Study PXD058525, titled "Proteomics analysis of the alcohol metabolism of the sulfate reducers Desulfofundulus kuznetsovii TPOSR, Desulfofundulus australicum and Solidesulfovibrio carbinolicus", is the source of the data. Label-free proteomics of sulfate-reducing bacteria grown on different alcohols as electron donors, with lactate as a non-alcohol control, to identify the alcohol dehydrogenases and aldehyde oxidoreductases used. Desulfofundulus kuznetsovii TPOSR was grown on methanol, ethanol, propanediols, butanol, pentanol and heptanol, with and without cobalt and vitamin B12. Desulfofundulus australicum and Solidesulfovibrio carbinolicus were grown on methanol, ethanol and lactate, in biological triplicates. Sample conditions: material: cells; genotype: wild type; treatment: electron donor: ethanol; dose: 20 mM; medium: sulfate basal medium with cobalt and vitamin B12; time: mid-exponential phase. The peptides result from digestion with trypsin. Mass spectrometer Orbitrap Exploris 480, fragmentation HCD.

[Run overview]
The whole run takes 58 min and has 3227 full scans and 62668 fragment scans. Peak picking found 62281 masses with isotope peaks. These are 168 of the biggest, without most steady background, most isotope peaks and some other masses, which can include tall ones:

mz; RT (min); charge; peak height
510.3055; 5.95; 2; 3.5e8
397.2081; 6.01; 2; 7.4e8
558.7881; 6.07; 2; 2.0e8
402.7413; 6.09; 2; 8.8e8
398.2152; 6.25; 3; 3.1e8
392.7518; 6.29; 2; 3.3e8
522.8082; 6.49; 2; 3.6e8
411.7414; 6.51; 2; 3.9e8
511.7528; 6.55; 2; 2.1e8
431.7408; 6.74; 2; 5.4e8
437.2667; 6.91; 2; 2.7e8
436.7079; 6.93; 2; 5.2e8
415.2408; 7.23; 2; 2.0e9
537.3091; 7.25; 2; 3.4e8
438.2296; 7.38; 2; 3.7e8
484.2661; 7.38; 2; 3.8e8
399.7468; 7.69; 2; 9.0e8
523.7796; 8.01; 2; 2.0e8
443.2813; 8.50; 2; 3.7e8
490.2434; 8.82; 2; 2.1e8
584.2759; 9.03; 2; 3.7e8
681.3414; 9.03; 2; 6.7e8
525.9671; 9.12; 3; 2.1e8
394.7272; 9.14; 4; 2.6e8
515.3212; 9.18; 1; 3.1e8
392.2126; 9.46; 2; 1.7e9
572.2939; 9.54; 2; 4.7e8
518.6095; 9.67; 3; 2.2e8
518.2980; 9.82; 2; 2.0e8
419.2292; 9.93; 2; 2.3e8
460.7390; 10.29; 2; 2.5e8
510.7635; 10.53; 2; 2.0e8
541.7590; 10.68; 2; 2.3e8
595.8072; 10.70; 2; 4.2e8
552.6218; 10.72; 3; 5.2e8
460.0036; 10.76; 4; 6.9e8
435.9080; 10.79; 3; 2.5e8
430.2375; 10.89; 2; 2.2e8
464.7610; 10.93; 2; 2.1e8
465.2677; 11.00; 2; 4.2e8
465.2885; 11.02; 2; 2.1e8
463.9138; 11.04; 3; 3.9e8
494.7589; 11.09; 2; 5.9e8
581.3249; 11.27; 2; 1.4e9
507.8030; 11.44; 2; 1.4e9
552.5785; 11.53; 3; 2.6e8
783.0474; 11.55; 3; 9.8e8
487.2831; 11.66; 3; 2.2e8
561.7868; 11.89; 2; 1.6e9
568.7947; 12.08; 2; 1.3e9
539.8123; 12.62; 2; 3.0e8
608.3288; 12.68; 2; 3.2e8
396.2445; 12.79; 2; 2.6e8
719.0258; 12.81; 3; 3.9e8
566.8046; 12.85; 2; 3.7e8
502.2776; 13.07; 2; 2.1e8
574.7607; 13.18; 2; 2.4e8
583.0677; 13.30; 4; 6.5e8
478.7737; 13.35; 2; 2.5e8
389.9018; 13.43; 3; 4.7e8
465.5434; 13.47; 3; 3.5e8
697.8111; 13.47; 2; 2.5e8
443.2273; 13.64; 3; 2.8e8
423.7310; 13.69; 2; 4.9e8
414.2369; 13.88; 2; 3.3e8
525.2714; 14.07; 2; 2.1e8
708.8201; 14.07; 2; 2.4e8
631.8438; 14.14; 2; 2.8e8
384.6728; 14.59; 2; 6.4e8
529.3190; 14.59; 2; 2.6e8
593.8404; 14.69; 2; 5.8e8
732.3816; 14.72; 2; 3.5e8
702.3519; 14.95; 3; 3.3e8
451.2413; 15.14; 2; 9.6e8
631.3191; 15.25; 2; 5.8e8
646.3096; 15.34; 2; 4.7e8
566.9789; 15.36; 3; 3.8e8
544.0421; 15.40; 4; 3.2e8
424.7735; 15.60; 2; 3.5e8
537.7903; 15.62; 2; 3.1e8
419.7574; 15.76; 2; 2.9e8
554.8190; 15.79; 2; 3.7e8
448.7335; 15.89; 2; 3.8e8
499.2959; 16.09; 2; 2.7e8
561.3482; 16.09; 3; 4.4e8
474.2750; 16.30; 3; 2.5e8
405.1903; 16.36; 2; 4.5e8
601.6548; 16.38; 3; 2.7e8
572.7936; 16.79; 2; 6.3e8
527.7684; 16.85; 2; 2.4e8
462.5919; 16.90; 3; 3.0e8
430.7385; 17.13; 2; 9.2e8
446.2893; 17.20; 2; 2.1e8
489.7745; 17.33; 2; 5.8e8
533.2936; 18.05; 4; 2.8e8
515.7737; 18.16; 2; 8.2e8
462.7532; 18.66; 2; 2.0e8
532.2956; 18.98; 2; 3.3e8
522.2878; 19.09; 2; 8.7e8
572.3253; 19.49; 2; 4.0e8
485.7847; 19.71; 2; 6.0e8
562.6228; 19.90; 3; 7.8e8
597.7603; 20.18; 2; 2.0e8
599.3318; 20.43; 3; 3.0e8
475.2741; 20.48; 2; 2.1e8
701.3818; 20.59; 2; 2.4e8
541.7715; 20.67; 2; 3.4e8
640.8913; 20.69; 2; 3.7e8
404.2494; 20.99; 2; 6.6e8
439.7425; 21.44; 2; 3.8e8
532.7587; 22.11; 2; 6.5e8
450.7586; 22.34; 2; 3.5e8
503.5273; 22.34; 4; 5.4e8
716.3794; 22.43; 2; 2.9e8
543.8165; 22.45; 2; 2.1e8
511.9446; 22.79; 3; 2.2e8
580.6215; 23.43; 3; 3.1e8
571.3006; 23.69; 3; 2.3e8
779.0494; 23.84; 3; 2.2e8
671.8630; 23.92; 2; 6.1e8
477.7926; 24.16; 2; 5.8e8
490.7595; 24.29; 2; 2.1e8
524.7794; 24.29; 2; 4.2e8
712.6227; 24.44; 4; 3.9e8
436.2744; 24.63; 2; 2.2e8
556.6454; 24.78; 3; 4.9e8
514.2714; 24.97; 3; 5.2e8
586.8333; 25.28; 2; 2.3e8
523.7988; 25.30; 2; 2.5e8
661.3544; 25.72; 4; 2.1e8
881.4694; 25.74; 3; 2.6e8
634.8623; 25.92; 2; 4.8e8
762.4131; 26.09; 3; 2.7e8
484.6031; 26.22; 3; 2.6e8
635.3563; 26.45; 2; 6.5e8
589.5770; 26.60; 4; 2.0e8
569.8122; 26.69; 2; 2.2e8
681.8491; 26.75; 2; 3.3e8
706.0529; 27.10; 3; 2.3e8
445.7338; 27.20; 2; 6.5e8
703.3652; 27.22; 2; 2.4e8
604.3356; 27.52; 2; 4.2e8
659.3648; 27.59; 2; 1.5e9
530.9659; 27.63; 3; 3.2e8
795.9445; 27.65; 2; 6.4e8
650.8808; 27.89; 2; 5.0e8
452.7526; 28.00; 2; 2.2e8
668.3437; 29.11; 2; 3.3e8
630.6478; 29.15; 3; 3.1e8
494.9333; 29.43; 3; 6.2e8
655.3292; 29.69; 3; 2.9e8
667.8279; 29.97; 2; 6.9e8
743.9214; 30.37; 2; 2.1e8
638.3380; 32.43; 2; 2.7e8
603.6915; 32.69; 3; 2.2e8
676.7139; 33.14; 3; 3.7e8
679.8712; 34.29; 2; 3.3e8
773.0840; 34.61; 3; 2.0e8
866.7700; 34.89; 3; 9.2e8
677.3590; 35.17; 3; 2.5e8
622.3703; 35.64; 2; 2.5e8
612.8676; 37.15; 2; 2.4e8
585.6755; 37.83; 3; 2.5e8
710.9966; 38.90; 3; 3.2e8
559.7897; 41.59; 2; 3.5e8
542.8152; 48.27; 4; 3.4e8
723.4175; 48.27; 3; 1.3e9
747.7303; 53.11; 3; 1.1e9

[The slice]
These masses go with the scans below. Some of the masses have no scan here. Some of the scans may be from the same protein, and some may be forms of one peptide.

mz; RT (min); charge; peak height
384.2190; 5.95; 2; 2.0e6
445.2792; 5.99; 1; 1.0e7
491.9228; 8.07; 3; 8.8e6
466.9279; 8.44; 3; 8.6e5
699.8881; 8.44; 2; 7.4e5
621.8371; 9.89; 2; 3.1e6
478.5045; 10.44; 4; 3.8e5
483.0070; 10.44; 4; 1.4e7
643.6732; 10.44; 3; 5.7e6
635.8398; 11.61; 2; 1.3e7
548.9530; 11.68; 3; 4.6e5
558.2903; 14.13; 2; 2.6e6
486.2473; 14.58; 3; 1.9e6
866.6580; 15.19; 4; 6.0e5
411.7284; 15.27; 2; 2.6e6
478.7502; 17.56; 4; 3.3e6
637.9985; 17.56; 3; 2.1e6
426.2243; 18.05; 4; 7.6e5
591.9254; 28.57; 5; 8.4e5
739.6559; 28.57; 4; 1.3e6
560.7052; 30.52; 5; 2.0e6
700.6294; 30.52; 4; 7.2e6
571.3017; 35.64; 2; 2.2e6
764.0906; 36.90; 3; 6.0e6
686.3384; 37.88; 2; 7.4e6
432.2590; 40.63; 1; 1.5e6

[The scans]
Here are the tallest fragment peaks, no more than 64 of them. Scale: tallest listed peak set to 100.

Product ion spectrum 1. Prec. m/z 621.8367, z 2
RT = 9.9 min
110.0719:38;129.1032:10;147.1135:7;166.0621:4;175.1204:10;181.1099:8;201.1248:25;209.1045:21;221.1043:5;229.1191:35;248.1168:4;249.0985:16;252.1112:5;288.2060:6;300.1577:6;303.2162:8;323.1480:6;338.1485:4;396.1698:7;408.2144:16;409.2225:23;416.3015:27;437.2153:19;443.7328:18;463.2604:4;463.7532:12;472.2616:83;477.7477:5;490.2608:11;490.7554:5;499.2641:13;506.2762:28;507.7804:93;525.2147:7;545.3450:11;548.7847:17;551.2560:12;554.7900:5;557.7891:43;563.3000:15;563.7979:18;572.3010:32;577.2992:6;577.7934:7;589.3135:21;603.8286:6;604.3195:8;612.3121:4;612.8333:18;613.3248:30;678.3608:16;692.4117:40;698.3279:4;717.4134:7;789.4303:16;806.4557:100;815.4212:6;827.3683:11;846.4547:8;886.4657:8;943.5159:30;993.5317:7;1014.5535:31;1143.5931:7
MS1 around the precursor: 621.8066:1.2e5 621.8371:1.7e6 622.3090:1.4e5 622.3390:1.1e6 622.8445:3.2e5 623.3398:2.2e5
Assigned peaks: 147.1135 y1, 303.2162 y2, 416.3015 y3, 545.3450 y4, 692.4117 y5, 806.4557 y6, 943.5159 y7, 472.2616 y7^2, 1014.5535 y8, 507.7804 y8^2, 1143.5931 y9, 572.3010 y9^2, 229.1191 b2, 300.1577 b3, 437.2153 b4, 551.2560 b5, 698.3279 b6, 827.3683 b7, 548.7847 b9^2, 129.1032 y1-H2O, 789.4303 y6-NH3, 463.2604 y7-H2O^2, 463.7532 y7-NH3^2, 499.2641 y8-NH3^2, 563.3000 y9-H2O^2, 201.1248 a2, 409.2225 a4, 612.8333 parent-H2O^2, 613.3248 parent-NH3^2, 181.1099 internal AH-CO, 209.1045 internal AH, 252.1112 internal HN, 323.1480 internal AHN, 338.1485 internal EAH, 110.0719 imm H, 563.7979 y9-H2O^2 isotope
Likeliest peptide: VEAHNFEIRK, probability 0.99

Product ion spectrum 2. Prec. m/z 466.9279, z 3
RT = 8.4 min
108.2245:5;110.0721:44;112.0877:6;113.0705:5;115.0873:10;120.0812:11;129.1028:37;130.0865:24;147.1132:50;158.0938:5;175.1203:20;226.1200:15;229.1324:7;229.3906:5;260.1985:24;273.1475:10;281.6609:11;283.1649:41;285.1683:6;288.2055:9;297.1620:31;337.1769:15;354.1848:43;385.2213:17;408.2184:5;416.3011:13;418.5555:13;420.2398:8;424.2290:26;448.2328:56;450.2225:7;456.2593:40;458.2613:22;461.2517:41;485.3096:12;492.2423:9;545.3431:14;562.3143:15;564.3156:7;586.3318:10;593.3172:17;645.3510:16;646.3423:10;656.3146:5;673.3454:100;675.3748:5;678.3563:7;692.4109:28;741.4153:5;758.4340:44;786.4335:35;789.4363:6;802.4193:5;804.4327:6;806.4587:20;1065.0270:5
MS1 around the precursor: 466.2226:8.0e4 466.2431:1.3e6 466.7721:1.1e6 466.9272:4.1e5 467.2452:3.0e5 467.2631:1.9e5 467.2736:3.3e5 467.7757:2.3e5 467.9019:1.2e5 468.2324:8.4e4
Against scan 1, this peptide measures about 156.10 Da heavier. Recurring here: that scan's y1, y3, y4, y5 and y6. Shifted by that mass: that scan's b2 to 385.2213 (b3 here), b3 to 456.2593 (b4 here), b4 to 593.3172 (b5 here).
Assigned peaks: 147.1132 y1, 416.3011 y3, 545.3431 y4, 692.4109 y5, 806.4587 y6, 385.2213 b3, 456.2593 b4, 593.3172 b5, 297.1620 b5^2, 354.1848 b6^2, 492.2423 b8^2, 129.1028 y1-H2O, 130.0865 y1-NH3, 789.4363 y6-NH3, 461.2517 parent-NH3^3, 110.0721 imm H, 112.0877 imm R-NH3, 120.0812 imm F
Likeliest peptide: RVEAHNFEIRK, probability 0.99

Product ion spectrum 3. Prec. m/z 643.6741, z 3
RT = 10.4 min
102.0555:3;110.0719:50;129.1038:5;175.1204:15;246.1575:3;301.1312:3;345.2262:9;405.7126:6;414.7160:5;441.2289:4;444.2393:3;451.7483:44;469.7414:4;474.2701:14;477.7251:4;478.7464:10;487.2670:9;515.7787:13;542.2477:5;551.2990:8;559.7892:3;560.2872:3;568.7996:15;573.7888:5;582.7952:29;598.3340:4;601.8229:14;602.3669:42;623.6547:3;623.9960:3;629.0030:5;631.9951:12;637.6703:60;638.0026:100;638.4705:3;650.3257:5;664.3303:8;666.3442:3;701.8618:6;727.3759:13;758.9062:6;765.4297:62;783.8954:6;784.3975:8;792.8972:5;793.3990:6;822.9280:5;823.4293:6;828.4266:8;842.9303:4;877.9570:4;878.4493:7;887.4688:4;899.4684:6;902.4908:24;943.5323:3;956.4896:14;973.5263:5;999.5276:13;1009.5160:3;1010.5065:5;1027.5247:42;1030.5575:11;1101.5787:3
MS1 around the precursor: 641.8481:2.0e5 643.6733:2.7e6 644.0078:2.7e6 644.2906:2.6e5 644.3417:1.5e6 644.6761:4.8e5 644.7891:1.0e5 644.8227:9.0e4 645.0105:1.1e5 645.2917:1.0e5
Assigned peaks: 175.1204 y1, 246.1575 y2, 345.2262 y3, 474.2701 y4, 602.3669 y5, 765.4297 y6, 902.4908 y7, 451.7483 y7^2, 973.5263 y8, 487.2670 y8^2, 1030.5575 y9, 515.7787 y9^2, 1101.5787 y10, 551.2990 y10^2, 601.8229 y11^2, 666.3442 y12^2, 701.8618 y13^2, 822.9280 y15^2, 598.3340 b5, 727.3759 b6, 828.4266 b7, 414.7160 b7^2, 899.4684 b8, 956.4896 b9, 478.7464 b9^2, 1027.5247 b10, 582.7952 b11^2, 664.3303 b12^2, 792.8972 b14^2, 877.9570 b16^2, 405.7126 b7-H2O^2, 441.2289 b8-H2O^2, 469.7414 b9-H2O^2, 1009.5160 b10-H2O, 1010.5065 b10-NH3, 573.7888 b11-H2O^2, 783.8954 b14-H2O^2, 999.5276 a10, 637.6703 parent-H2O^3, 638.0026 parent-NH3^3, 301.1312 internal HY, 102.0555 imm E, 110.0719 imm H, 784.3975 b14-H2O^2 isotope, 793.3990 b14^2 isotope, 823.4293 y15^2 isotope
Likeliest peptide: QRELAETAGAHYKEVAR, probability 0.99

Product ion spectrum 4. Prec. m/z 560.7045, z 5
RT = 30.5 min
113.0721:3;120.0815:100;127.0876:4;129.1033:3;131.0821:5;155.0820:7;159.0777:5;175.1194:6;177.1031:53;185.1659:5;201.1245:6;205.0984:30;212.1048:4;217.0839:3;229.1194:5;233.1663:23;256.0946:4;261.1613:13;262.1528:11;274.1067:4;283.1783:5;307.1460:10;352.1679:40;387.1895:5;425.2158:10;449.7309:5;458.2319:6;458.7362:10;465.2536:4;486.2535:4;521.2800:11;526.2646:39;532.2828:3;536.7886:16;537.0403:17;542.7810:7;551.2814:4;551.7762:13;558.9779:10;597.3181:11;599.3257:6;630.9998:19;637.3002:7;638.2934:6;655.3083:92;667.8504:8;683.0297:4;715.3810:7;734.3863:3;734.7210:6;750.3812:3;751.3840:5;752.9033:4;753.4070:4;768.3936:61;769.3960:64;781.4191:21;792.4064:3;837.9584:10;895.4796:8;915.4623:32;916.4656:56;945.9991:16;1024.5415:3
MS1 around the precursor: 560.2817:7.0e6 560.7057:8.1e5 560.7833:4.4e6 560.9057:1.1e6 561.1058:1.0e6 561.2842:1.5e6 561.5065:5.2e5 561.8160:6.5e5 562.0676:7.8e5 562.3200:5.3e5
Assigned peaks: 175.1194 y1, 262.1528 y2, 542.7810 y9^2, 599.3257 y10^2, 667.8504 y11^2, 752.9033 y13^2, 781.4191 y14^2, 521.2800 y14^3, 837.9584 y15^2, 558.9779 y15^3, 895.4796 y16^2, 597.3181 y16^3, 945.9991 y17^2, 630.9998 y17^3, 683.0297 y19^3, 715.3810 y20^3, 734.3863 y21^3, 159.0777 b2, 274.1067 b3, 387.1895 b4, 486.2535 b5, 753.4070 b8, 256.0946 b3-H2O, 131.0821 a2, 734.7210 y21^3 isotope
Likeliest peptide: GTDIVLGPGVTDLGGLHILGTERHESR, probability 0.99
Apparently also in the isolation window: GFFLETYSR (2+, m/z 560.28): 205.0984 b2, 352.1679 b3, 425.2158 y3, 465.2536 b4, 526.2646 y4, 655.3083 y5, 768.3936 y6, 915.4623 y7

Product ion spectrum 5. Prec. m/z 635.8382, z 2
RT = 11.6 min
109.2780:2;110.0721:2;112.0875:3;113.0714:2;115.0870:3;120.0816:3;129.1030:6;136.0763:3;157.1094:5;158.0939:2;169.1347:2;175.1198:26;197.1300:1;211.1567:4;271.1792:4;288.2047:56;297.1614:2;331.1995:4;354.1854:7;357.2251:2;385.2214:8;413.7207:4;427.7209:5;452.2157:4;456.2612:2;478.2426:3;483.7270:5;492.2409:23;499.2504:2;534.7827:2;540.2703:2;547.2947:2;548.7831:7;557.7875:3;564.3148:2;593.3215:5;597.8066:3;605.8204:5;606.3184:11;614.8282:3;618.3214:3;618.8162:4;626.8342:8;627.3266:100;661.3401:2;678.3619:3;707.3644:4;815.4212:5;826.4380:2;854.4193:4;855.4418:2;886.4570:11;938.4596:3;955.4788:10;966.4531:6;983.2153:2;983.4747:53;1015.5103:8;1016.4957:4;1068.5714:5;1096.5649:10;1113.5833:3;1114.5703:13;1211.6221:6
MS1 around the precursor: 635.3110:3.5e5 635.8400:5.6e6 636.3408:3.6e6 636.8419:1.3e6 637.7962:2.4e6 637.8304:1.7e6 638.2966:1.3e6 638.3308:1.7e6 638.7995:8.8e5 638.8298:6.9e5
Relative to scan 2, the neutral mass is about 128.10 Da lighter. The peaks in common include that scan's b3, b4, b5, b5^2, b6^2 and b8^2. Shifted by that mass: that scan's y3 to 288.2047 (y2 here), y5 to 564.3148 (y4 here), y6 to 678.3619 (y5 here).
Assigned peaks: 175.1198 y1, 288.2047 y2, 564.3148 y4, 678.3619 y5, 815.4212 y6, 886.4570 y7, 1015.5103 y8, 1114.5703 y9, 557.7875 y9^2, 385.2214 b3, 456.2612 b4, 593.3215 b5, 297.1614 b5^2, 707.3644 b6, 354.1854 b6^2, 427.7209 b7^2, 983.4747 b8, 492.2409 b8^2, 1096.5649 b9, 548.7831 b9^2, 157.1094 y1-H2O, 158.0939 y1-NH3, 271.1792 y2-NH3, 547.2947 y4-NH3, 661.3401 y5-NH3, 499.2504 y8-H2O^2, 966.4531 b8-NH3, 483.7270 b8-NH3^2, 540.2703 b9-NH3^2, 357.2251 a3, 955.4788 a8, 1068.5714 a9, 626.8342 parent-H2O^2, 627.3266 parent-NH3^2, 110.0721 imm H, 112.0875 imm R-NH3, 120.0816 imm F
Likeliest peptide: RVEAHNFEIR, probability 0.99

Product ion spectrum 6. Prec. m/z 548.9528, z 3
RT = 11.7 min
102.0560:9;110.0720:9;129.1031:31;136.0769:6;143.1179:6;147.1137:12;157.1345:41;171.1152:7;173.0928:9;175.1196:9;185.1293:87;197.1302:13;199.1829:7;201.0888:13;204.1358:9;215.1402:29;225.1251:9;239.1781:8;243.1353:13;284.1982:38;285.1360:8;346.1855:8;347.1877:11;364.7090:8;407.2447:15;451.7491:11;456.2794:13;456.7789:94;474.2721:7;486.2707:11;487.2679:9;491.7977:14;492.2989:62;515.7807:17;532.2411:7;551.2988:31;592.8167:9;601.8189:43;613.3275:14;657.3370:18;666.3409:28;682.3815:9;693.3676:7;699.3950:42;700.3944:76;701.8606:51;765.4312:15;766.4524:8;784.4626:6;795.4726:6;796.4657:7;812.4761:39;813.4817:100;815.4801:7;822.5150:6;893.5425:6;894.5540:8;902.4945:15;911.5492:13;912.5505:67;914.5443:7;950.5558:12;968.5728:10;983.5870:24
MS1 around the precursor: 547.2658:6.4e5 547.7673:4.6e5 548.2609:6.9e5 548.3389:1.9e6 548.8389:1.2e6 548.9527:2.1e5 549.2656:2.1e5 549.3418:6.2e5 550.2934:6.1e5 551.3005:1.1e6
Relative to scan 3, this peptide measures about 284.16 Da lighter. The peaks in common include that scan's y7, y7^2, y8^2, y9^2, y10^2, y11^2, y12^2 and y13^2.
Assigned peaks: 175.1196 y1, 474.2721 y4, 765.4312 y6, 902.4945 y7, 451.7491 y7^2, 487.2679 y8^2, 515.7807 y9^2, 551.2988 y10^2, 601.8189 y11^2, 666.3409 y12^2, 701.8606 y13^2, 243.1353 b2, 592.8167 y11-H2O^2, 657.3370 y12-H2O^2, 225.1251 b2-H2O, 102.0560 a1, 215.1402 a2, 110.0720 imm H, 136.0769 imm Y
Likeliest peptide: ELAETAGAHYKEVAR, probability 0.99
Apparently also in the isolation window: LAVLGRPNAGK (2+, m/z 548.34): 147.1137 y1, 185.1293 b2, 204.1358 y2, 284.1982 b3, 486.2707 y5, 699.3950 y7, 812.4761 y8, 911.5492 y9

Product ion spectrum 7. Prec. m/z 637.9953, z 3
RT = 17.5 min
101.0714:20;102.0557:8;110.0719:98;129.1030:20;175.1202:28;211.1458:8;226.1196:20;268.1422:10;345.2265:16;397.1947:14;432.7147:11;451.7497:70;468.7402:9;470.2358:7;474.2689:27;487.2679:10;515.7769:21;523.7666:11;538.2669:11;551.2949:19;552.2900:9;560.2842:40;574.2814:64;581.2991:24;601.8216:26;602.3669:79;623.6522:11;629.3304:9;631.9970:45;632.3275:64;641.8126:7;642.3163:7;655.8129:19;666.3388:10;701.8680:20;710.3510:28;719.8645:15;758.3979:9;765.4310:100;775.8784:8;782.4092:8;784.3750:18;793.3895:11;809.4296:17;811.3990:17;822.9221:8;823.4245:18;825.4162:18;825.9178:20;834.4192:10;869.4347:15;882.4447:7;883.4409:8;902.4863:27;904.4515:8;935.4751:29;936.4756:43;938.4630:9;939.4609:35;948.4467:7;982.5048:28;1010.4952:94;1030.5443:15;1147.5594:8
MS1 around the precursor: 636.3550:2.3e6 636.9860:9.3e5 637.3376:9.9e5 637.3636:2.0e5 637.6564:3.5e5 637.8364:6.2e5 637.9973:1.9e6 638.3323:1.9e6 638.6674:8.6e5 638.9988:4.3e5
Relative to scan 3, this peptide measures about 17.04 Da lighter. Shared peaks include that scan's y8^2, y9, y9^2, y10^2, y11^2, y12^2, y13^2 and y15^2. Shifted by that mass: scan 3's b5 to 581.2991, b6 to 710.3510, b7 to 811.3990, b8 to 882.4447, b9 to 939.4609.
Assigned peaks: 175.1202 y1, 345.2265 y3, 474.2689 y4, 602.3669 y5, 765.4310 y6, 902.4863 y7, 451.7497 y7^2, 487.2679 y8^2, 1030.5443 y9, 515.7769 y9^2, 551.2949 y10^2, 601.8216 y11^2, 666.3388 y12^2, 701.8680 y13^2, 758.3979 y14^2, 822.9221 y15^2, 268.1422 b2, 581.2991 b5, 710.3510 b6, 811.3990 b7, 882.4447 b8, 939.4609 b9, 470.2358 b9^2, 1010.4952 b10, 1147.5594 b11, 574.2814 b11^2, 655.8129 b12^2, 719.8645 b13^2, 784.3750 b14^2, 869.4347 b16^2, 793.3895 b7-H2O, 397.1947 b7-H2O^2, 432.7147 b8-H2O^2, 775.8784 b14-NH3^2, 825.4162 b15-NH3^2, 982.5048 a10, 631.9970 parent-H2O^3, 632.3275 parent-NH3^3, 101.0714 imm Q, 102.0557 imm E, 110.0719 imm H, 825.9178 b15-NH3^2 isotope
Likeliest peptide: (-17.03)-QRELAETAGAHYKEVAR, probability 0.99

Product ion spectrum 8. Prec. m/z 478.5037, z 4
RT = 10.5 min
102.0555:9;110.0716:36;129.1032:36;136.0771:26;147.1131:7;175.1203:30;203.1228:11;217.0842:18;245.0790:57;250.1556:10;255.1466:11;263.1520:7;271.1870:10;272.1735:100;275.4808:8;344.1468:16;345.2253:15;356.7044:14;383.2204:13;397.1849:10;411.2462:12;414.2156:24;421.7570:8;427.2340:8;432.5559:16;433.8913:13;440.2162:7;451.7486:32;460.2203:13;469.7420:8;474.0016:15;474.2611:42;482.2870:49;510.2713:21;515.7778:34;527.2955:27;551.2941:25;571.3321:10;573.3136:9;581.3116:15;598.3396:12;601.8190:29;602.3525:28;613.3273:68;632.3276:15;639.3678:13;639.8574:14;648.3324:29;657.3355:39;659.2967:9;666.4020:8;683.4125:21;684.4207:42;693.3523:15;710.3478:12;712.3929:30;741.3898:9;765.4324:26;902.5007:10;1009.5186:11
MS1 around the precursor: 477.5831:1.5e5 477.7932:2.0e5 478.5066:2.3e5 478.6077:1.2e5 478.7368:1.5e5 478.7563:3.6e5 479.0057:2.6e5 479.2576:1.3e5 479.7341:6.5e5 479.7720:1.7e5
Assigned peaks: 175.1203 y1, 345.2253 y3, 474.2611 y4, 602.3525 y5, 765.4324 y6, 383.2204 y6^2, 902.5007 y7, 451.7486 y7^2, 515.7778 y9^2, 551.2941 y10^2, 657.3355 y12^2, 414.2156 b3, 527.2955 b4, 598.3396 b5, 469.7420 b9^2, 1009.5186 b10, 648.3324 y12-H2O^2, 397.1849 b3-NH3, 510.2713 b4-NH3, 255.1466 b4-H2O^2, 581.3116 b5-NH3, 710.3478 b6-NH3, 474.0016 parent-H2O^4, 102.0555 imm E, 110.0716 imm H, 136.0771 imm Y
Likeliest peptide: QRELAET(-18.01)AGAHYKEVAR, probability 0.45; alternatively QRELAE(-18.01)TAGAHYKEVAR, probability 0.45

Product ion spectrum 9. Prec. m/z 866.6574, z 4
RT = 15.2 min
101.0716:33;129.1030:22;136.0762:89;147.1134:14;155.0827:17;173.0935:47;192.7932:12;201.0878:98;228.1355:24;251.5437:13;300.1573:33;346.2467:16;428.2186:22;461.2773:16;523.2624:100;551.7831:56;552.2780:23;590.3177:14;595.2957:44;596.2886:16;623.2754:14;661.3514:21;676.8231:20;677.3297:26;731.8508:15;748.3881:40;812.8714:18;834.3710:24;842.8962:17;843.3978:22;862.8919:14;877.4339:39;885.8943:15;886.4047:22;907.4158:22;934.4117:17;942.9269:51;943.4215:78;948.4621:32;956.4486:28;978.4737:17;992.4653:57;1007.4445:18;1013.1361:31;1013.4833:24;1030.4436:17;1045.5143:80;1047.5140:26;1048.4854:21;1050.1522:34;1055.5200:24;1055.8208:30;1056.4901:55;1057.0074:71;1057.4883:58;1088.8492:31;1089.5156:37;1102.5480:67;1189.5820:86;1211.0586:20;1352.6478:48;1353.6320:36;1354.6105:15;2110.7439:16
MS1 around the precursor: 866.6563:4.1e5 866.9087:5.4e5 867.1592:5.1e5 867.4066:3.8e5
Assigned peaks: 147.1134 y1, 346.2467 y3, 461.2773 y4, 590.3177 y5, 661.3514 y6, 748.3881 y7, 877.4339 y8, 948.4621 y9, 1045.5143 y10, 523.2624 y10^2, 1102.5480 y11, 551.7831 y11^2, 1189.5820 y12, 595.2957 y12^2, 1352.6478 y13, 676.8231 y13^2, 201.0878 b2, 300.1573 b3, 428.2186 b4, 885.8943 b15^2, 942.9269 b16^2, 992.4653 b17^2, 1056.4901 b18^2, 129.1030 y1-H2O, 731.8508 y14-H2O^2, 943.4215 b8-H2O, 934.4117 b16-NH3^2, 173.0935 a2, 155.0827 internal GP, 228.1355 internal VQ, 101.0716 imm Q, 136.0762 imm Y, 677.3297 y13^2 isotope
Likeliest peptide: AEVQEQEFQHKDETANVQYSGPAESAEDAKK, probability 0.99

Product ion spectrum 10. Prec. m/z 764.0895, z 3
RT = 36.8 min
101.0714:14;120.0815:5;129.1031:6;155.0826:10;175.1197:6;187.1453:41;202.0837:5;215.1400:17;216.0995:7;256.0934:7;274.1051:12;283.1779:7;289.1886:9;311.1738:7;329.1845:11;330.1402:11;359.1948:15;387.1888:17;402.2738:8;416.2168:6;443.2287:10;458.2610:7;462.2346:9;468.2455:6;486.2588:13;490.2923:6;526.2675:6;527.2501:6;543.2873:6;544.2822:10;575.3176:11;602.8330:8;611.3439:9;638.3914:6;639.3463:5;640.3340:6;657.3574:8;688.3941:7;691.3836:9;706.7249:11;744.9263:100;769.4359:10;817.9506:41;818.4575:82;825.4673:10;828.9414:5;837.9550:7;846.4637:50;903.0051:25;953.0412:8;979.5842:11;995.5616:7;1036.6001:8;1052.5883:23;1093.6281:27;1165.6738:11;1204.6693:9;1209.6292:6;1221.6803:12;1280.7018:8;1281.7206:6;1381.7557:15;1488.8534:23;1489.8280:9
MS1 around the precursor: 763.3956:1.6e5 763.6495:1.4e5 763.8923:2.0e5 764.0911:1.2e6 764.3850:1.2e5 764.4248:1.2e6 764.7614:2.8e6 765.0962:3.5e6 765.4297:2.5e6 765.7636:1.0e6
Relative to scan 4, the neutral mass is about 509.24 Da lighter. The peaks in common include that scan's b3, b4, b5 and y1. Shifted by that mass, divided by the ion's charge: scan 4's y17^2 to 691.3836 (y13^2 here).
Assigned peaks: 175.1197 y1, 462.2346 y4, 575.3176 y5, 825.4673 y7, 995.5616 y9, 1052.5883 y10, 1165.6738 y11, 1280.7018 y12, 1381.7557 y13, 691.3836 y13^2, 817.9506 y16^2, 846.4637 y17^2, 903.0051 y18^2, 274.1051 b3, 387.1888 b4, 486.2588 b5, 837.9550 y17-NH3^2, 256.0934 b3-H2O, 468.2455 b5-H2O, 359.1948 a4, 458.2610 a5, 311.1738 internal GPGV
Likeliest peptide: GTDIVLGPGVTDLGGLHILGTER, probability 0.99
Apparently also in the isolation window: TLNSQIFPGIQGGPLMHVIAAK (3+, m/z 764.76): 215.1400 b2, 289.1886 y3, 329.1845 b3, 402.2738 y4, 416.2168 b4, 657.3574 b6, 979.5842 y9, 1036.6001 y10, 1093.6281 y11, 1221.6803 y12

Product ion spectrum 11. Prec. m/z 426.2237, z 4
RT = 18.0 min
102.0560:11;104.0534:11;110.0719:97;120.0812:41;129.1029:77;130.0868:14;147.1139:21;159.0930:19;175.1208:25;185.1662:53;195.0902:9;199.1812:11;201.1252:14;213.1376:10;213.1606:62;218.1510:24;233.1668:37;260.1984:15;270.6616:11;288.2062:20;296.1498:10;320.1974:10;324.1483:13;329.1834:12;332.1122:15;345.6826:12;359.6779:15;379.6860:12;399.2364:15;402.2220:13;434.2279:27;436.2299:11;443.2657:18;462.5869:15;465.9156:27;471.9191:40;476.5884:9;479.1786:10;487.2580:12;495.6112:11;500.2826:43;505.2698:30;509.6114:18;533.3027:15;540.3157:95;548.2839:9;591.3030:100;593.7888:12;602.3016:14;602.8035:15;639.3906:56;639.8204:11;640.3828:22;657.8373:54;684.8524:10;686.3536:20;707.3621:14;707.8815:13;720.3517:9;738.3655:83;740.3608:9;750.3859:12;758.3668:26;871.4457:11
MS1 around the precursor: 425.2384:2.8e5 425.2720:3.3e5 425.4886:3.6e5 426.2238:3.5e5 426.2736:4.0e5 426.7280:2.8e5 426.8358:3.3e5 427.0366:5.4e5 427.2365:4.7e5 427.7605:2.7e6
Assigned peaks: 175.1208 y1, 288.2062 y2, 213.1376 y3^2, 758.3668 y6, 379.6860 y6^2, 871.4457 y7, 436.2299 y7^2, 324.1483 b2, 359.6779 b5^2, 740.3608 y6-H2O, 434.2279 b3-H2O, 296.1498 a2, 102.0560 imm E, 104.0534 imm M, 110.0719 imm H, 159.0930 imm W
Likeliest peptide: HWKEHLLSMDHLR, probability 0.99

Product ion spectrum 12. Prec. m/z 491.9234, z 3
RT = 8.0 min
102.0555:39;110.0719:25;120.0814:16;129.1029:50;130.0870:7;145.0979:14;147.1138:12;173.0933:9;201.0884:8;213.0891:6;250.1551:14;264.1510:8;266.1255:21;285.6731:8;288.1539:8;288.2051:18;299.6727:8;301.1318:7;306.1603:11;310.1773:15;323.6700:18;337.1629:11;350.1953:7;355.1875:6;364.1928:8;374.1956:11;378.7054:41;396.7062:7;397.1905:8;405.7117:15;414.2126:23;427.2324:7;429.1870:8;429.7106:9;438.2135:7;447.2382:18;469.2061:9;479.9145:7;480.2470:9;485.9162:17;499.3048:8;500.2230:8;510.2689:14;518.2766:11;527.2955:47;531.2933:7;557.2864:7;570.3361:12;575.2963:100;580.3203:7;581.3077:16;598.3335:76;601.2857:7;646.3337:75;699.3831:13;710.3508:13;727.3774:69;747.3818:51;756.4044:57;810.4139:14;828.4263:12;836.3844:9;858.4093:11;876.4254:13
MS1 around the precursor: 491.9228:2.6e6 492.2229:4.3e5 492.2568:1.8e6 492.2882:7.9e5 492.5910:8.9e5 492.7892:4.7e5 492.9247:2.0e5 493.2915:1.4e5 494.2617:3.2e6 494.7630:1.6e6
Relative to scan 3, this peptide measures about 455.25 Da lighter. Recurring here: that scan's b5, b6 and b7. Moved by the same mass: that scan's y5 to 147.1138 (y1 here), y6 to 310.1773 (y2 here), y7 to 447.2382 (y3 here), y8 to 518.2766 (y4 here), y9 to 575.2963 (y5 here).
Assigned peaks: 147.1138 y1, 310.1773 y2, 447.2382 y3, 518.2766 y4, 575.2963 y5, 288.1539 y5^2, 646.3337 y6, 323.6700 y6^2, 747.3818 y7, 374.1956 y7^2, 876.4254 y8, 414.2126 b3, 527.2955 b4, 264.1510 b4^2, 598.3335 b5, 299.6727 b5^2, 727.3774 b6, 364.1928 b6^2, 828.4263 b7, 129.1029 y1-H2O, 130.0870 y1-NH3, 858.4093 y8-H2O, 429.7106 y8-H2O^2, 510.2689 b4-NH3, 580.3203 b5-H2O, 581.3077 b5-NH3, 710.3508 b6-NH3, 355.1875 b6-H2O^2, 810.4139 b7-H2O, 405.7117 b7-H2O^2, 499.3048 a4, 570.3361 a5, 699.3831 a6, 485.9162 parent-H2O^3, 145.0979 internal TA-CO, 173.0933 internal TA, 201.0884 internal AE, 266.1255 internal GAH, 301.1318 internal HY, 337.1629 internal AGAH, 429.1870 internal GAHY, 102.0555 imm E, 110.0719 imm H
Likeliest peptide: QRELAETAGAHYK, probability 0.99

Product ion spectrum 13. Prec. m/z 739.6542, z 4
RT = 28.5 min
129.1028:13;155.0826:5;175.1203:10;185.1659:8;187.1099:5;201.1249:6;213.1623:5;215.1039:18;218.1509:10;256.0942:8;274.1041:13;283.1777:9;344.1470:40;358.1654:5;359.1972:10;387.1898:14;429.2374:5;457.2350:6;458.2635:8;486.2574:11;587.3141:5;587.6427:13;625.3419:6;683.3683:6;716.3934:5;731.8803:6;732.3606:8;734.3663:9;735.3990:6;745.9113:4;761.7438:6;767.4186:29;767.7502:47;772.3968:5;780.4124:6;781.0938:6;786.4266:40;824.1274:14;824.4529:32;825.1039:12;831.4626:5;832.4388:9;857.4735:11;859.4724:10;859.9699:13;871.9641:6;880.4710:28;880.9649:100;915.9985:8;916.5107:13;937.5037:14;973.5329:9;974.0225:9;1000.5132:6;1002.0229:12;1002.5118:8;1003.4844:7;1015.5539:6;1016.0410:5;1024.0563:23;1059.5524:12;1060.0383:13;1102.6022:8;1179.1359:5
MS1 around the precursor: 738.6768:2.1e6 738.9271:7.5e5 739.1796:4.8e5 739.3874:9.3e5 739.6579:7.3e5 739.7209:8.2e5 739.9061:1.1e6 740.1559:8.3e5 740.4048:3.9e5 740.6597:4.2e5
Relative to scan 4, this peptide measures about 156.10 Da heavier. Recurring here: scan 4's b3, b4, b5 and y1. Shifted by that mass, divided by the ion's charge: that scan's y11^2 to 745.9113 (y12^2 here), y14^2 to 859.4724 (y15^2 here), y15^2 to 915.9985 (y16^2 here), y16^2 to 973.5329 (y17^2 here), y17^2 to 1024.0563 (y18^2 here).
Assigned peaks: 175.1203 y1, 745.9113 y12^2, 859.4724 y15^2, 915.9985 y16^2, 973.5329 y17^2, 1024.0563 y18^2, 767.4186 y21^3, 1179.1359 y22^2, 786.4266 y22^3, 824.1274 y23^3, 274.1041 b3, 387.1898 b4, 486.2574 b5, 1015.5539 y18-NH3^2, 256.0942 b3-H2O, 359.1972 a4, 458.2635 a5, 735.3990 parent-NH3^4, 429.2374 internal TDIV, 767.7502 y21^3 isotope, 859.9699 y15^2 isotope
Likeliest peptide: GTDIVLGPGVTDLGGLHILGTERHESRR, probability 0.90

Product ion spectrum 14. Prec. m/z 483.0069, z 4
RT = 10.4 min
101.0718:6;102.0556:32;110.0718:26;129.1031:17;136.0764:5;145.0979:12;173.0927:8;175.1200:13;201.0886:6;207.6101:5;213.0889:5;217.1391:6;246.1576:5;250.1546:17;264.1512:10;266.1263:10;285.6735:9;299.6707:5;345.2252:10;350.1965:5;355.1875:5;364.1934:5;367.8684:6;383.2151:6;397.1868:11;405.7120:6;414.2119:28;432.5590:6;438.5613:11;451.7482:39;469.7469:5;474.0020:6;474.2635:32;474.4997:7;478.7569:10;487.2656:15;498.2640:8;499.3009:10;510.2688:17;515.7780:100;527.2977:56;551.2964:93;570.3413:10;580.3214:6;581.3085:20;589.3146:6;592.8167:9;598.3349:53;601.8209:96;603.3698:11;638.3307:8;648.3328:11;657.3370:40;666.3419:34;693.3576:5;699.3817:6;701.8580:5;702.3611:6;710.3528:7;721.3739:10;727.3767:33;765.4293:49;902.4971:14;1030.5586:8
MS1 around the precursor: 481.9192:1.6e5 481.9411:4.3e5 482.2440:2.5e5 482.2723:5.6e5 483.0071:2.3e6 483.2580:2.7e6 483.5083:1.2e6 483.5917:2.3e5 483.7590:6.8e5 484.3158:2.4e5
The same neutral mass as scan 3, at another charge and at about the same time. Shared peaks include scan 3's y7^2, y8^2, y9, y9^2, y10^2, y11^2, y12^2 and y13^2.
Assigned peaks: 175.1200 y1, 246.1576 y2, 345.2252 y3, 765.4293 y6, 383.2151 y6^2, 902.4971 y7, 451.7482 y7^2, 487.2656 y8^2, 1030.5586 y9, 515.7780 y9^2, 551.2964 y10^2, 367.8684 y10^3, 601.8209 y11^2, 666.3419 y12^2, 701.8580 y13^2, 414.2119 b3, 207.6101 b3^2, 527.2977 b4, 264.1512 b4^2, 598.3349 b5, 299.6707 b5^2, 727.3767 b6, 364.1934 b6^2, 478.7569 y8-NH3^2, 592.8167 y11-H2O^2, 657.3370 y12-H2O^2, 397.1868 b3-NH3, 510.2688 b4-NH3, 580.3214 b5-H2O, 581.3085 b5-NH3, 710.3528 b6-NH3, 355.1875 b6-H2O^2, 405.7120 b7-H2O^2, 469.7469 b9-H2O^2, 101.0718 a1, 499.3009 a4, 570.3413 a5, 699.3817 a6, 145.0979 internal TA-CO, 173.0927 internal TA, 201.0886 internal AE, 266.1263 internal GAH, 102.0556 imm E, 110.0718 imm H, 136.0764 imm Y, 702.3611 y13^2 isotope
Likeliest peptide: QRELAETAGAHYKEVAR, probability 0.99

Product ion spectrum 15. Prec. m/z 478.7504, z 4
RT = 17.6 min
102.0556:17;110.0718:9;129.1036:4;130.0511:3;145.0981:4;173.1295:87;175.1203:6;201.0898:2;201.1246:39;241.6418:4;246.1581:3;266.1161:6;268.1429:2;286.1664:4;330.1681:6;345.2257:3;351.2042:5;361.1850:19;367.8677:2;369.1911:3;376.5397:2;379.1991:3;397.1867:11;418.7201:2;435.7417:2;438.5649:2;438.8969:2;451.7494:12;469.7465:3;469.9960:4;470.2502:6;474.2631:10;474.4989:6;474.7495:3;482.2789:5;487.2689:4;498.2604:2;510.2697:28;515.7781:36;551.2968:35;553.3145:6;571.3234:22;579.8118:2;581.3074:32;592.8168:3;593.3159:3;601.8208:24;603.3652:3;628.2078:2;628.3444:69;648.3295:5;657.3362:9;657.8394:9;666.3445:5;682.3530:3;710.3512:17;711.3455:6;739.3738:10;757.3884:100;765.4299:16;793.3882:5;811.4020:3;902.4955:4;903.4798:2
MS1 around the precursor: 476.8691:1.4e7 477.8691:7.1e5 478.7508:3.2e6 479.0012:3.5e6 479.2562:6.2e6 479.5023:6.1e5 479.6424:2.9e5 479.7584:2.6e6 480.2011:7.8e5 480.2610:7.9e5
The same neutral mass as scan 7, at another charge and at about the same time. The peaks in common include scan 7's y6, y7, y7^2, y8^2, y9^2, y10^2, y11^2 and y12^2.
Assigned peaks: 175.1203 y1, 246.1581 y2, 345.2257 y3, 765.4299 y6, 902.4955 y7, 451.7494 y7^2, 487.2689 y8^2, 515.7781 y9^2, 551.2968 y10^2, 367.8677 y10^3, 601.8208 y11^2, 666.3445 y12^2, 268.1429 b2, 397.1867 b3, 510.2697 b4, 581.3074 b5, 710.3512 b6, 811.4020 b7, 592.8168 y11-H2O^2, 593.3159 y11-NH3^2, 657.3362 y12-H2O^2, 793.3882 b7-H2O, 711.3455 b13-NH3^2, 369.1911 a3, 482.2789 a4, 553.3145 a5, 682.3530 a6, 474.4989 parent-NH3^4, 102.0556 imm E, 110.0718 imm H, 474.7495 parent-NH3^4 isotope, 657.8394 y12-H2O^2 isotope
Likeliest peptide: (-17.03)-QRELAETAGAHYKEVAR, probability 0.99
Apparently also in the isolation window: SLEGPLGER (2+, m/z 479.26): 201.1246 b2, 330.1681 b3, 361.1850 y3, 571.3234 y5, 628.3444 y6, 757.3884 y7

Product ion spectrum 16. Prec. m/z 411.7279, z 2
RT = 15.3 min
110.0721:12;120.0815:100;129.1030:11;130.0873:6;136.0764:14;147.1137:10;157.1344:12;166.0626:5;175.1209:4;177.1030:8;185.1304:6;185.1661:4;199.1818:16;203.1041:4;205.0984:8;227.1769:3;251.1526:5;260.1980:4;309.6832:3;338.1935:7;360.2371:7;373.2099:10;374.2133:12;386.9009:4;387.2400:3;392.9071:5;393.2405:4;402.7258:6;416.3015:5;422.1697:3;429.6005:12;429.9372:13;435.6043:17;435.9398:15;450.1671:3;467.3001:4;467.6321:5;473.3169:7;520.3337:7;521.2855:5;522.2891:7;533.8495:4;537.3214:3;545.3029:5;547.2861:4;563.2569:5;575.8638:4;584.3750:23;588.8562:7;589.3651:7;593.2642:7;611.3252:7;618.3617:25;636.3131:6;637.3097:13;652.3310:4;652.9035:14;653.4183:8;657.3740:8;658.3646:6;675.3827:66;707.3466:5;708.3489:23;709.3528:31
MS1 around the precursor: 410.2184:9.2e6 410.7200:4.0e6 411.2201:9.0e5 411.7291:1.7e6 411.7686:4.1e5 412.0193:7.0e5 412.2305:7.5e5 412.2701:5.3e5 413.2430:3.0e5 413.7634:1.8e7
Assigned peaks: 147.1137 y1, 260.1980 y2, 416.3015 y3, 618.3617 y5, 309.6832 y5^2, 675.3827 y6, 338.1935 y6^2, 205.0984 b2, 563.2569 b5, 129.1030 y1-H2O, 130.0873 y1-NH3, 657.3740 y6-H2O, 177.1030 a2, 402.7258 parent-H2O^2, 120.0815 imm F
Likeliest peptide: FGSDRLK, probability 0.95

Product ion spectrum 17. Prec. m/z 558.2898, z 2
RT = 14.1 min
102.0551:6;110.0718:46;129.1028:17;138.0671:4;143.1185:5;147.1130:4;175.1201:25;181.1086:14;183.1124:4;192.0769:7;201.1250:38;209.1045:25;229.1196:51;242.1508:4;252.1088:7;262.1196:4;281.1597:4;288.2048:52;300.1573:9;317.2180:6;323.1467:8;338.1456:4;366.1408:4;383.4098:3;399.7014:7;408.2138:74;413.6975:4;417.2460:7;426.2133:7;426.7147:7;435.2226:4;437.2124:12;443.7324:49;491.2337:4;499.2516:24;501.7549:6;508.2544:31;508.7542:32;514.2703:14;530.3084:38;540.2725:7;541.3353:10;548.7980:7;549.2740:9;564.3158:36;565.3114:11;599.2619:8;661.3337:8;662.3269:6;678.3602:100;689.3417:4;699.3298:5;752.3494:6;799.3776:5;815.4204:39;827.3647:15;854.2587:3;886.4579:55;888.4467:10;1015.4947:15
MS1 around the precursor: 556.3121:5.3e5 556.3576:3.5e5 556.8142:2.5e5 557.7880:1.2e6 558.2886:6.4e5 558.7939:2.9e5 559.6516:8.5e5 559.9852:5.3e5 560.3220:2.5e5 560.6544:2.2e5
Assigned peaks: 175.1201 y1, 288.2048 y2, 417.2460 y3, 564.3158 y4, 678.3602 y5, 815.4204 y6, 408.2138 y6^2, 886.4579 y7, 443.7324 y7^2, 1015.4947 y8, 508.2544 y8^2, 229.1196 b2, 300.1573 b3, 437.2124 b4, 827.3647 b7, 661.3337 y5-NH3, 399.7014 y6-NH3^2, 435.2226 y7-NH3^2, 499.2516 y8-H2O^2, 201.1250 a2, 799.3776 a7, 549.2740 parent-NH3^2, 181.1086 internal AH-CO, 209.1045 internal AH, 252.1088 internal HN, 262.1196 internal NF, 323.1467 internal AHN, 338.1456 internal EAH, 102.0551 imm E, 110.0718 imm H, 508.7542 y8^2 isotope
Likeliest peptide: VEAHNFEIR via the M+1 peak, probability 0.99

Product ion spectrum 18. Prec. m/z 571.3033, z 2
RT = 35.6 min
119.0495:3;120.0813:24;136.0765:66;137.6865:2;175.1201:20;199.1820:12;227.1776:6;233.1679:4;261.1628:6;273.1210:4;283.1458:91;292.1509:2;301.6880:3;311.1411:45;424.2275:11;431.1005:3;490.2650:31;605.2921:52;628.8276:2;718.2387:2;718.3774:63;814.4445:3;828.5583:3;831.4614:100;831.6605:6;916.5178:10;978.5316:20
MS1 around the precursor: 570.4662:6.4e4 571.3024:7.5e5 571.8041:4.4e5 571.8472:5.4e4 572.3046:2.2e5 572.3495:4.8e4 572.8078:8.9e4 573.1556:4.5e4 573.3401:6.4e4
Assigned peaks: 175.1201 y1, 490.2650 y4, 605.2921 y5, 718.3774 y6, 831.4614 y7, 978.5316 y8, 311.1411 b2, 424.2275 b3, 273.1210 y2-NH3, 283.1458 a2, 199.1820 internal LL-CO, 227.1776 internal LL, 233.1679 internal FL-CO, 261.1628 internal FL, 120.0813 imm F, 136.0765 imm Y
Likeliest peptide: YFLLDSLDR, probability 0.99

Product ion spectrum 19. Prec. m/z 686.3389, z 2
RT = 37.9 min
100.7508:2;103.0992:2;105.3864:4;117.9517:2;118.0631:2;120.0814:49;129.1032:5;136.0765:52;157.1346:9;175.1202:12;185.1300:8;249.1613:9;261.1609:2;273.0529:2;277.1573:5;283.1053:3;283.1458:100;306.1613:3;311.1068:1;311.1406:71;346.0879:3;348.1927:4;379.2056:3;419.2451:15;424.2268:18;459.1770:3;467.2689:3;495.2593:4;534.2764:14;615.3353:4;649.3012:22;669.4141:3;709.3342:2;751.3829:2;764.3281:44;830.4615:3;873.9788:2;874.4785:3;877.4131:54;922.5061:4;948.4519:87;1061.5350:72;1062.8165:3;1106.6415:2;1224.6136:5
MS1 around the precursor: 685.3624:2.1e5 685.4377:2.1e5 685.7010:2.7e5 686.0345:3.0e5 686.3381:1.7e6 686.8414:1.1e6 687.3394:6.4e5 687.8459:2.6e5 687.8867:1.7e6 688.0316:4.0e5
Assigned peaks: 175.1202 y1, 306.1613 y2, 419.2451 y3, 534.2764 y4, 649.3012 y5, 764.3281 y6, 877.4131 y7, 948.4519 y8, 1061.5350 y9, 311.1406 b2, 424.2268 b3, 495.2593 b4, 283.1458 a2, 467.2689 a4, 157.1346 internal LA-CO, 185.1300 internal LA, 249.1613 internal YL-CO, 277.1573 internal YL, 346.0879 internal DDD, 348.1927 internal YLA, 459.1770 internal LDDD, 120.0814 imm F, 136.0765 imm Y
Likeliest peptide: FYLALDDDLMR, probability 0.99

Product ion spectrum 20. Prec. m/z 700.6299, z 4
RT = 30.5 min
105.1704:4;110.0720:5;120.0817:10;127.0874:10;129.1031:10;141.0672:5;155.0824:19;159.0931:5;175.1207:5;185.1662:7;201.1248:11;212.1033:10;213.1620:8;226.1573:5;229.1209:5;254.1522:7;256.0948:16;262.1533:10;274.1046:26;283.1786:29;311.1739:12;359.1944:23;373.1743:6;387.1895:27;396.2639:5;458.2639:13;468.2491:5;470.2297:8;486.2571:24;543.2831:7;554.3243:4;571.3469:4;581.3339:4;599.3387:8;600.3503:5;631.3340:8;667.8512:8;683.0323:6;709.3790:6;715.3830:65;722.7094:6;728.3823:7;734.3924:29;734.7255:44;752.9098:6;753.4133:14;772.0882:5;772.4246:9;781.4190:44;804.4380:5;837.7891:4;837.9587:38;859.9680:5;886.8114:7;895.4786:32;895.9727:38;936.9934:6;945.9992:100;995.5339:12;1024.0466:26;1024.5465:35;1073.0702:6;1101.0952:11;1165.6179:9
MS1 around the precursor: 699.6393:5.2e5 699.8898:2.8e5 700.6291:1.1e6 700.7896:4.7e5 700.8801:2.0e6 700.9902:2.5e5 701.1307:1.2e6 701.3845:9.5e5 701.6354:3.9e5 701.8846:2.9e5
Same neutral mass as scan 4, at another charge and at about the same time. Shared peaks include that scan's y13^2, y14^2, y15^2, y16^2, y17^2, y19^3, y20^3 and y21^3.
Assigned peaks: 175.1207 y1, 262.1533 y2, 667.8512 y11^2, 752.9098 y13^2, 781.4190 y14^2, 837.9587 y15^2, 895.4786 y16^2, 945.9992 y17^2, 995.5339 y18^2, 1024.0466 y19^2, 683.0323 y19^3, 715.3830 y20^3, 1101.0952 y21^2, 734.3924 y21^3, 772.0882 y22^3, 274.1046 b3, 387.1895 b4, 486.2571 b5, 599.3387 b6, 753.4133 b8, 772.4246 y14-H2O^2, 936.9934 y17-H2O^2, 141.0672 b2-H2O, 256.0948 b3-H2O, 468.2491 b5-H2O, 581.3339 b6-H2O, 359.1944 a4, 458.2639 a5, 571.3469 a6, 127.0874 internal GP-CO, 155.0824 internal GP, 185.1662 internal IV-CO, 201.1248 internal VT, 212.1033 internal GPG, 213.1620 internal IV, 229.1209 internal DI, 254.1522 internal PGV, 311.1739 internal GPGV, 373.1743 internal GVTD, 470.2297 internal PGVTD, 110.0720 imm H, 734.7255 y21^3 isotope, 895.9727 y16^2 isotope, 1024.5465 y19^2 isotope
Likeliest peptide: GTDIVLGPGVTDLGGLHILGTERHESR, probability 0.99

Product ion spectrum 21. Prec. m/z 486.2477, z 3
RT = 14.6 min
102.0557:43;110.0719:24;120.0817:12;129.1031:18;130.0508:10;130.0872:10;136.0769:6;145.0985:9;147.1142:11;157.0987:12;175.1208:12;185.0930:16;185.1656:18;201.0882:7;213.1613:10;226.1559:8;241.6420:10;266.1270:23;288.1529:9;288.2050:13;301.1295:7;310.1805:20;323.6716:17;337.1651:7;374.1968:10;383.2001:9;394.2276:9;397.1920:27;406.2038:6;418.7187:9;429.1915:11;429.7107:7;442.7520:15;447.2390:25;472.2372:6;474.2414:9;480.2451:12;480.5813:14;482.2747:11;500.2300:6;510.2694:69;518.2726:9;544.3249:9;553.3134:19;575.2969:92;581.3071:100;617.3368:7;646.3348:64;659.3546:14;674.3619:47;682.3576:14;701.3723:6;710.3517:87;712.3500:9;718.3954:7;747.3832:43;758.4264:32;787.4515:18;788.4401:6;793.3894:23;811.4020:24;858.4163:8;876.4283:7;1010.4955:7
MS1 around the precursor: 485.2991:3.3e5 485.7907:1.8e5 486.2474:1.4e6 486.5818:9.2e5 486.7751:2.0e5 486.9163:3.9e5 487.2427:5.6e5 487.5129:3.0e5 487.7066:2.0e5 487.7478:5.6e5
Against scan 12, the neutral mass is about 17.03 Da lighter. Recurring here: that scan's y4, y5, y5^2, y6, y6^2, y7, y7^2 and y8. Moved by the same mass: scan 12's b4 to 510.2694, b5 to 581.3071, b6 to 710.3517, b7 to 811.4020.
Assigned peaks: 147.1142 y1, 310.1805 y2, 447.2390 y3, 518.2726 y4, 575.2969 y5, 288.1529 y5^2, 646.3348 y6, 323.6716 y6^2, 747.3832 y7, 374.1968 y7^2, 876.4283 y8, 474.2414 y9^2, 510.2694 b4, 581.3071 b5, 710.3517 b6, 811.4020 b7, 406.2038 b7^2, 1010.4955 b10, 129.1031 y1-H2O, 130.0872 y1-NH3, 858.4163 y8-H2O, 429.7107 y8-H2O^2, 793.3894 b7-H2O, 482.2747 a4, 553.3134 a5, 682.3576 a6, 480.2451 parent-H2O^3, 201.0882 internal AE, 266.1270 internal GAH, 301.1295 internal HY, 337.1651 internal AGAH, 429.1915 internal GAHY, 102.0557 imm E, 110.0719 imm H, 136.0769 imm Y, 480.5813 parent-H2O^3 isotope
Likeliest peptide: (-17.03)-QRELAETAGAHYK, probability 0.99

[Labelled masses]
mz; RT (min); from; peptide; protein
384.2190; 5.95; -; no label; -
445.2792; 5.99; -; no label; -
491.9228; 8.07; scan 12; QRELAETAGAHYK; secA
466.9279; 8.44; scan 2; RVEAHNFEIRK; secA
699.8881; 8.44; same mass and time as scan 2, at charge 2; RVEAHNFEIRK; secA
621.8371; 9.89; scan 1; VEAHNFEIRK; secA
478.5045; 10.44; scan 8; QRELAET(-18.01)AGAHYKEVAR (site uncertain); secA
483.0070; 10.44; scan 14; QRELAETAGAHYKEVAR; secA
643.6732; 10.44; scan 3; QRELAETAGAHYKEVAR; secA
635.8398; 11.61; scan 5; RVEAHNFEIR; secA
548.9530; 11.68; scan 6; ELAETAGAHYKEVAR; secA
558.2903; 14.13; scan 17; VEAHNFEIR via the M+1 peak; secA
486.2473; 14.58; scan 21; (-17.03)-QRELAETAGAHYK; secA
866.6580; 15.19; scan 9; AEVQEQEFQHKDETANVQYSGPAESAEDAKK; secA
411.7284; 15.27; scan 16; FGSDRLK; secA
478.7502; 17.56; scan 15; (-17.03)-QRELAETAGAHYKEVAR; secA
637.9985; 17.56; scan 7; (-17.03)-QRELAETAGAHYKEVAR; secA
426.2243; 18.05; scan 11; HWKEHLLSMDHLR; secA
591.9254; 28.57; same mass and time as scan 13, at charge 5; GTDIVLGPGVTDLGGLHILGTERHESRR; secA
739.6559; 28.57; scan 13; GTDIVLGPGVTDLGGLHILGTERHESRR; secA
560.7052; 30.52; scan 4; GTDIVLGPGVTDLGGLHILGTERHESR; secA
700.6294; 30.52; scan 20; GTDIVLGPGVTDLGGLHILGTERHESR; secA
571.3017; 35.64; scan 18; YFLLDSLDR; secA
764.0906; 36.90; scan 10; GTDIVLGPGVTDLGGLHILGTER; secA
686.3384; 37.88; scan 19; FYLALDDDLMR; secA
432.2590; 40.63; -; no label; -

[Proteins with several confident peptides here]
- Scans 1, 2, 3, 4, 5, 6, 7, 8, 9, 10, 11, 12, 13, 14, 15, 16, 17, 18, 19, 20 and 21: 15 peptides of Protein translocase subunit SecA (secA, A0A4P6HRF0, Solidesulfovibrio carbinolicus). These scans cover residues 492-519, 539-549, 551-557, 586-596, 692-730 and 777-807 of its 838 residues.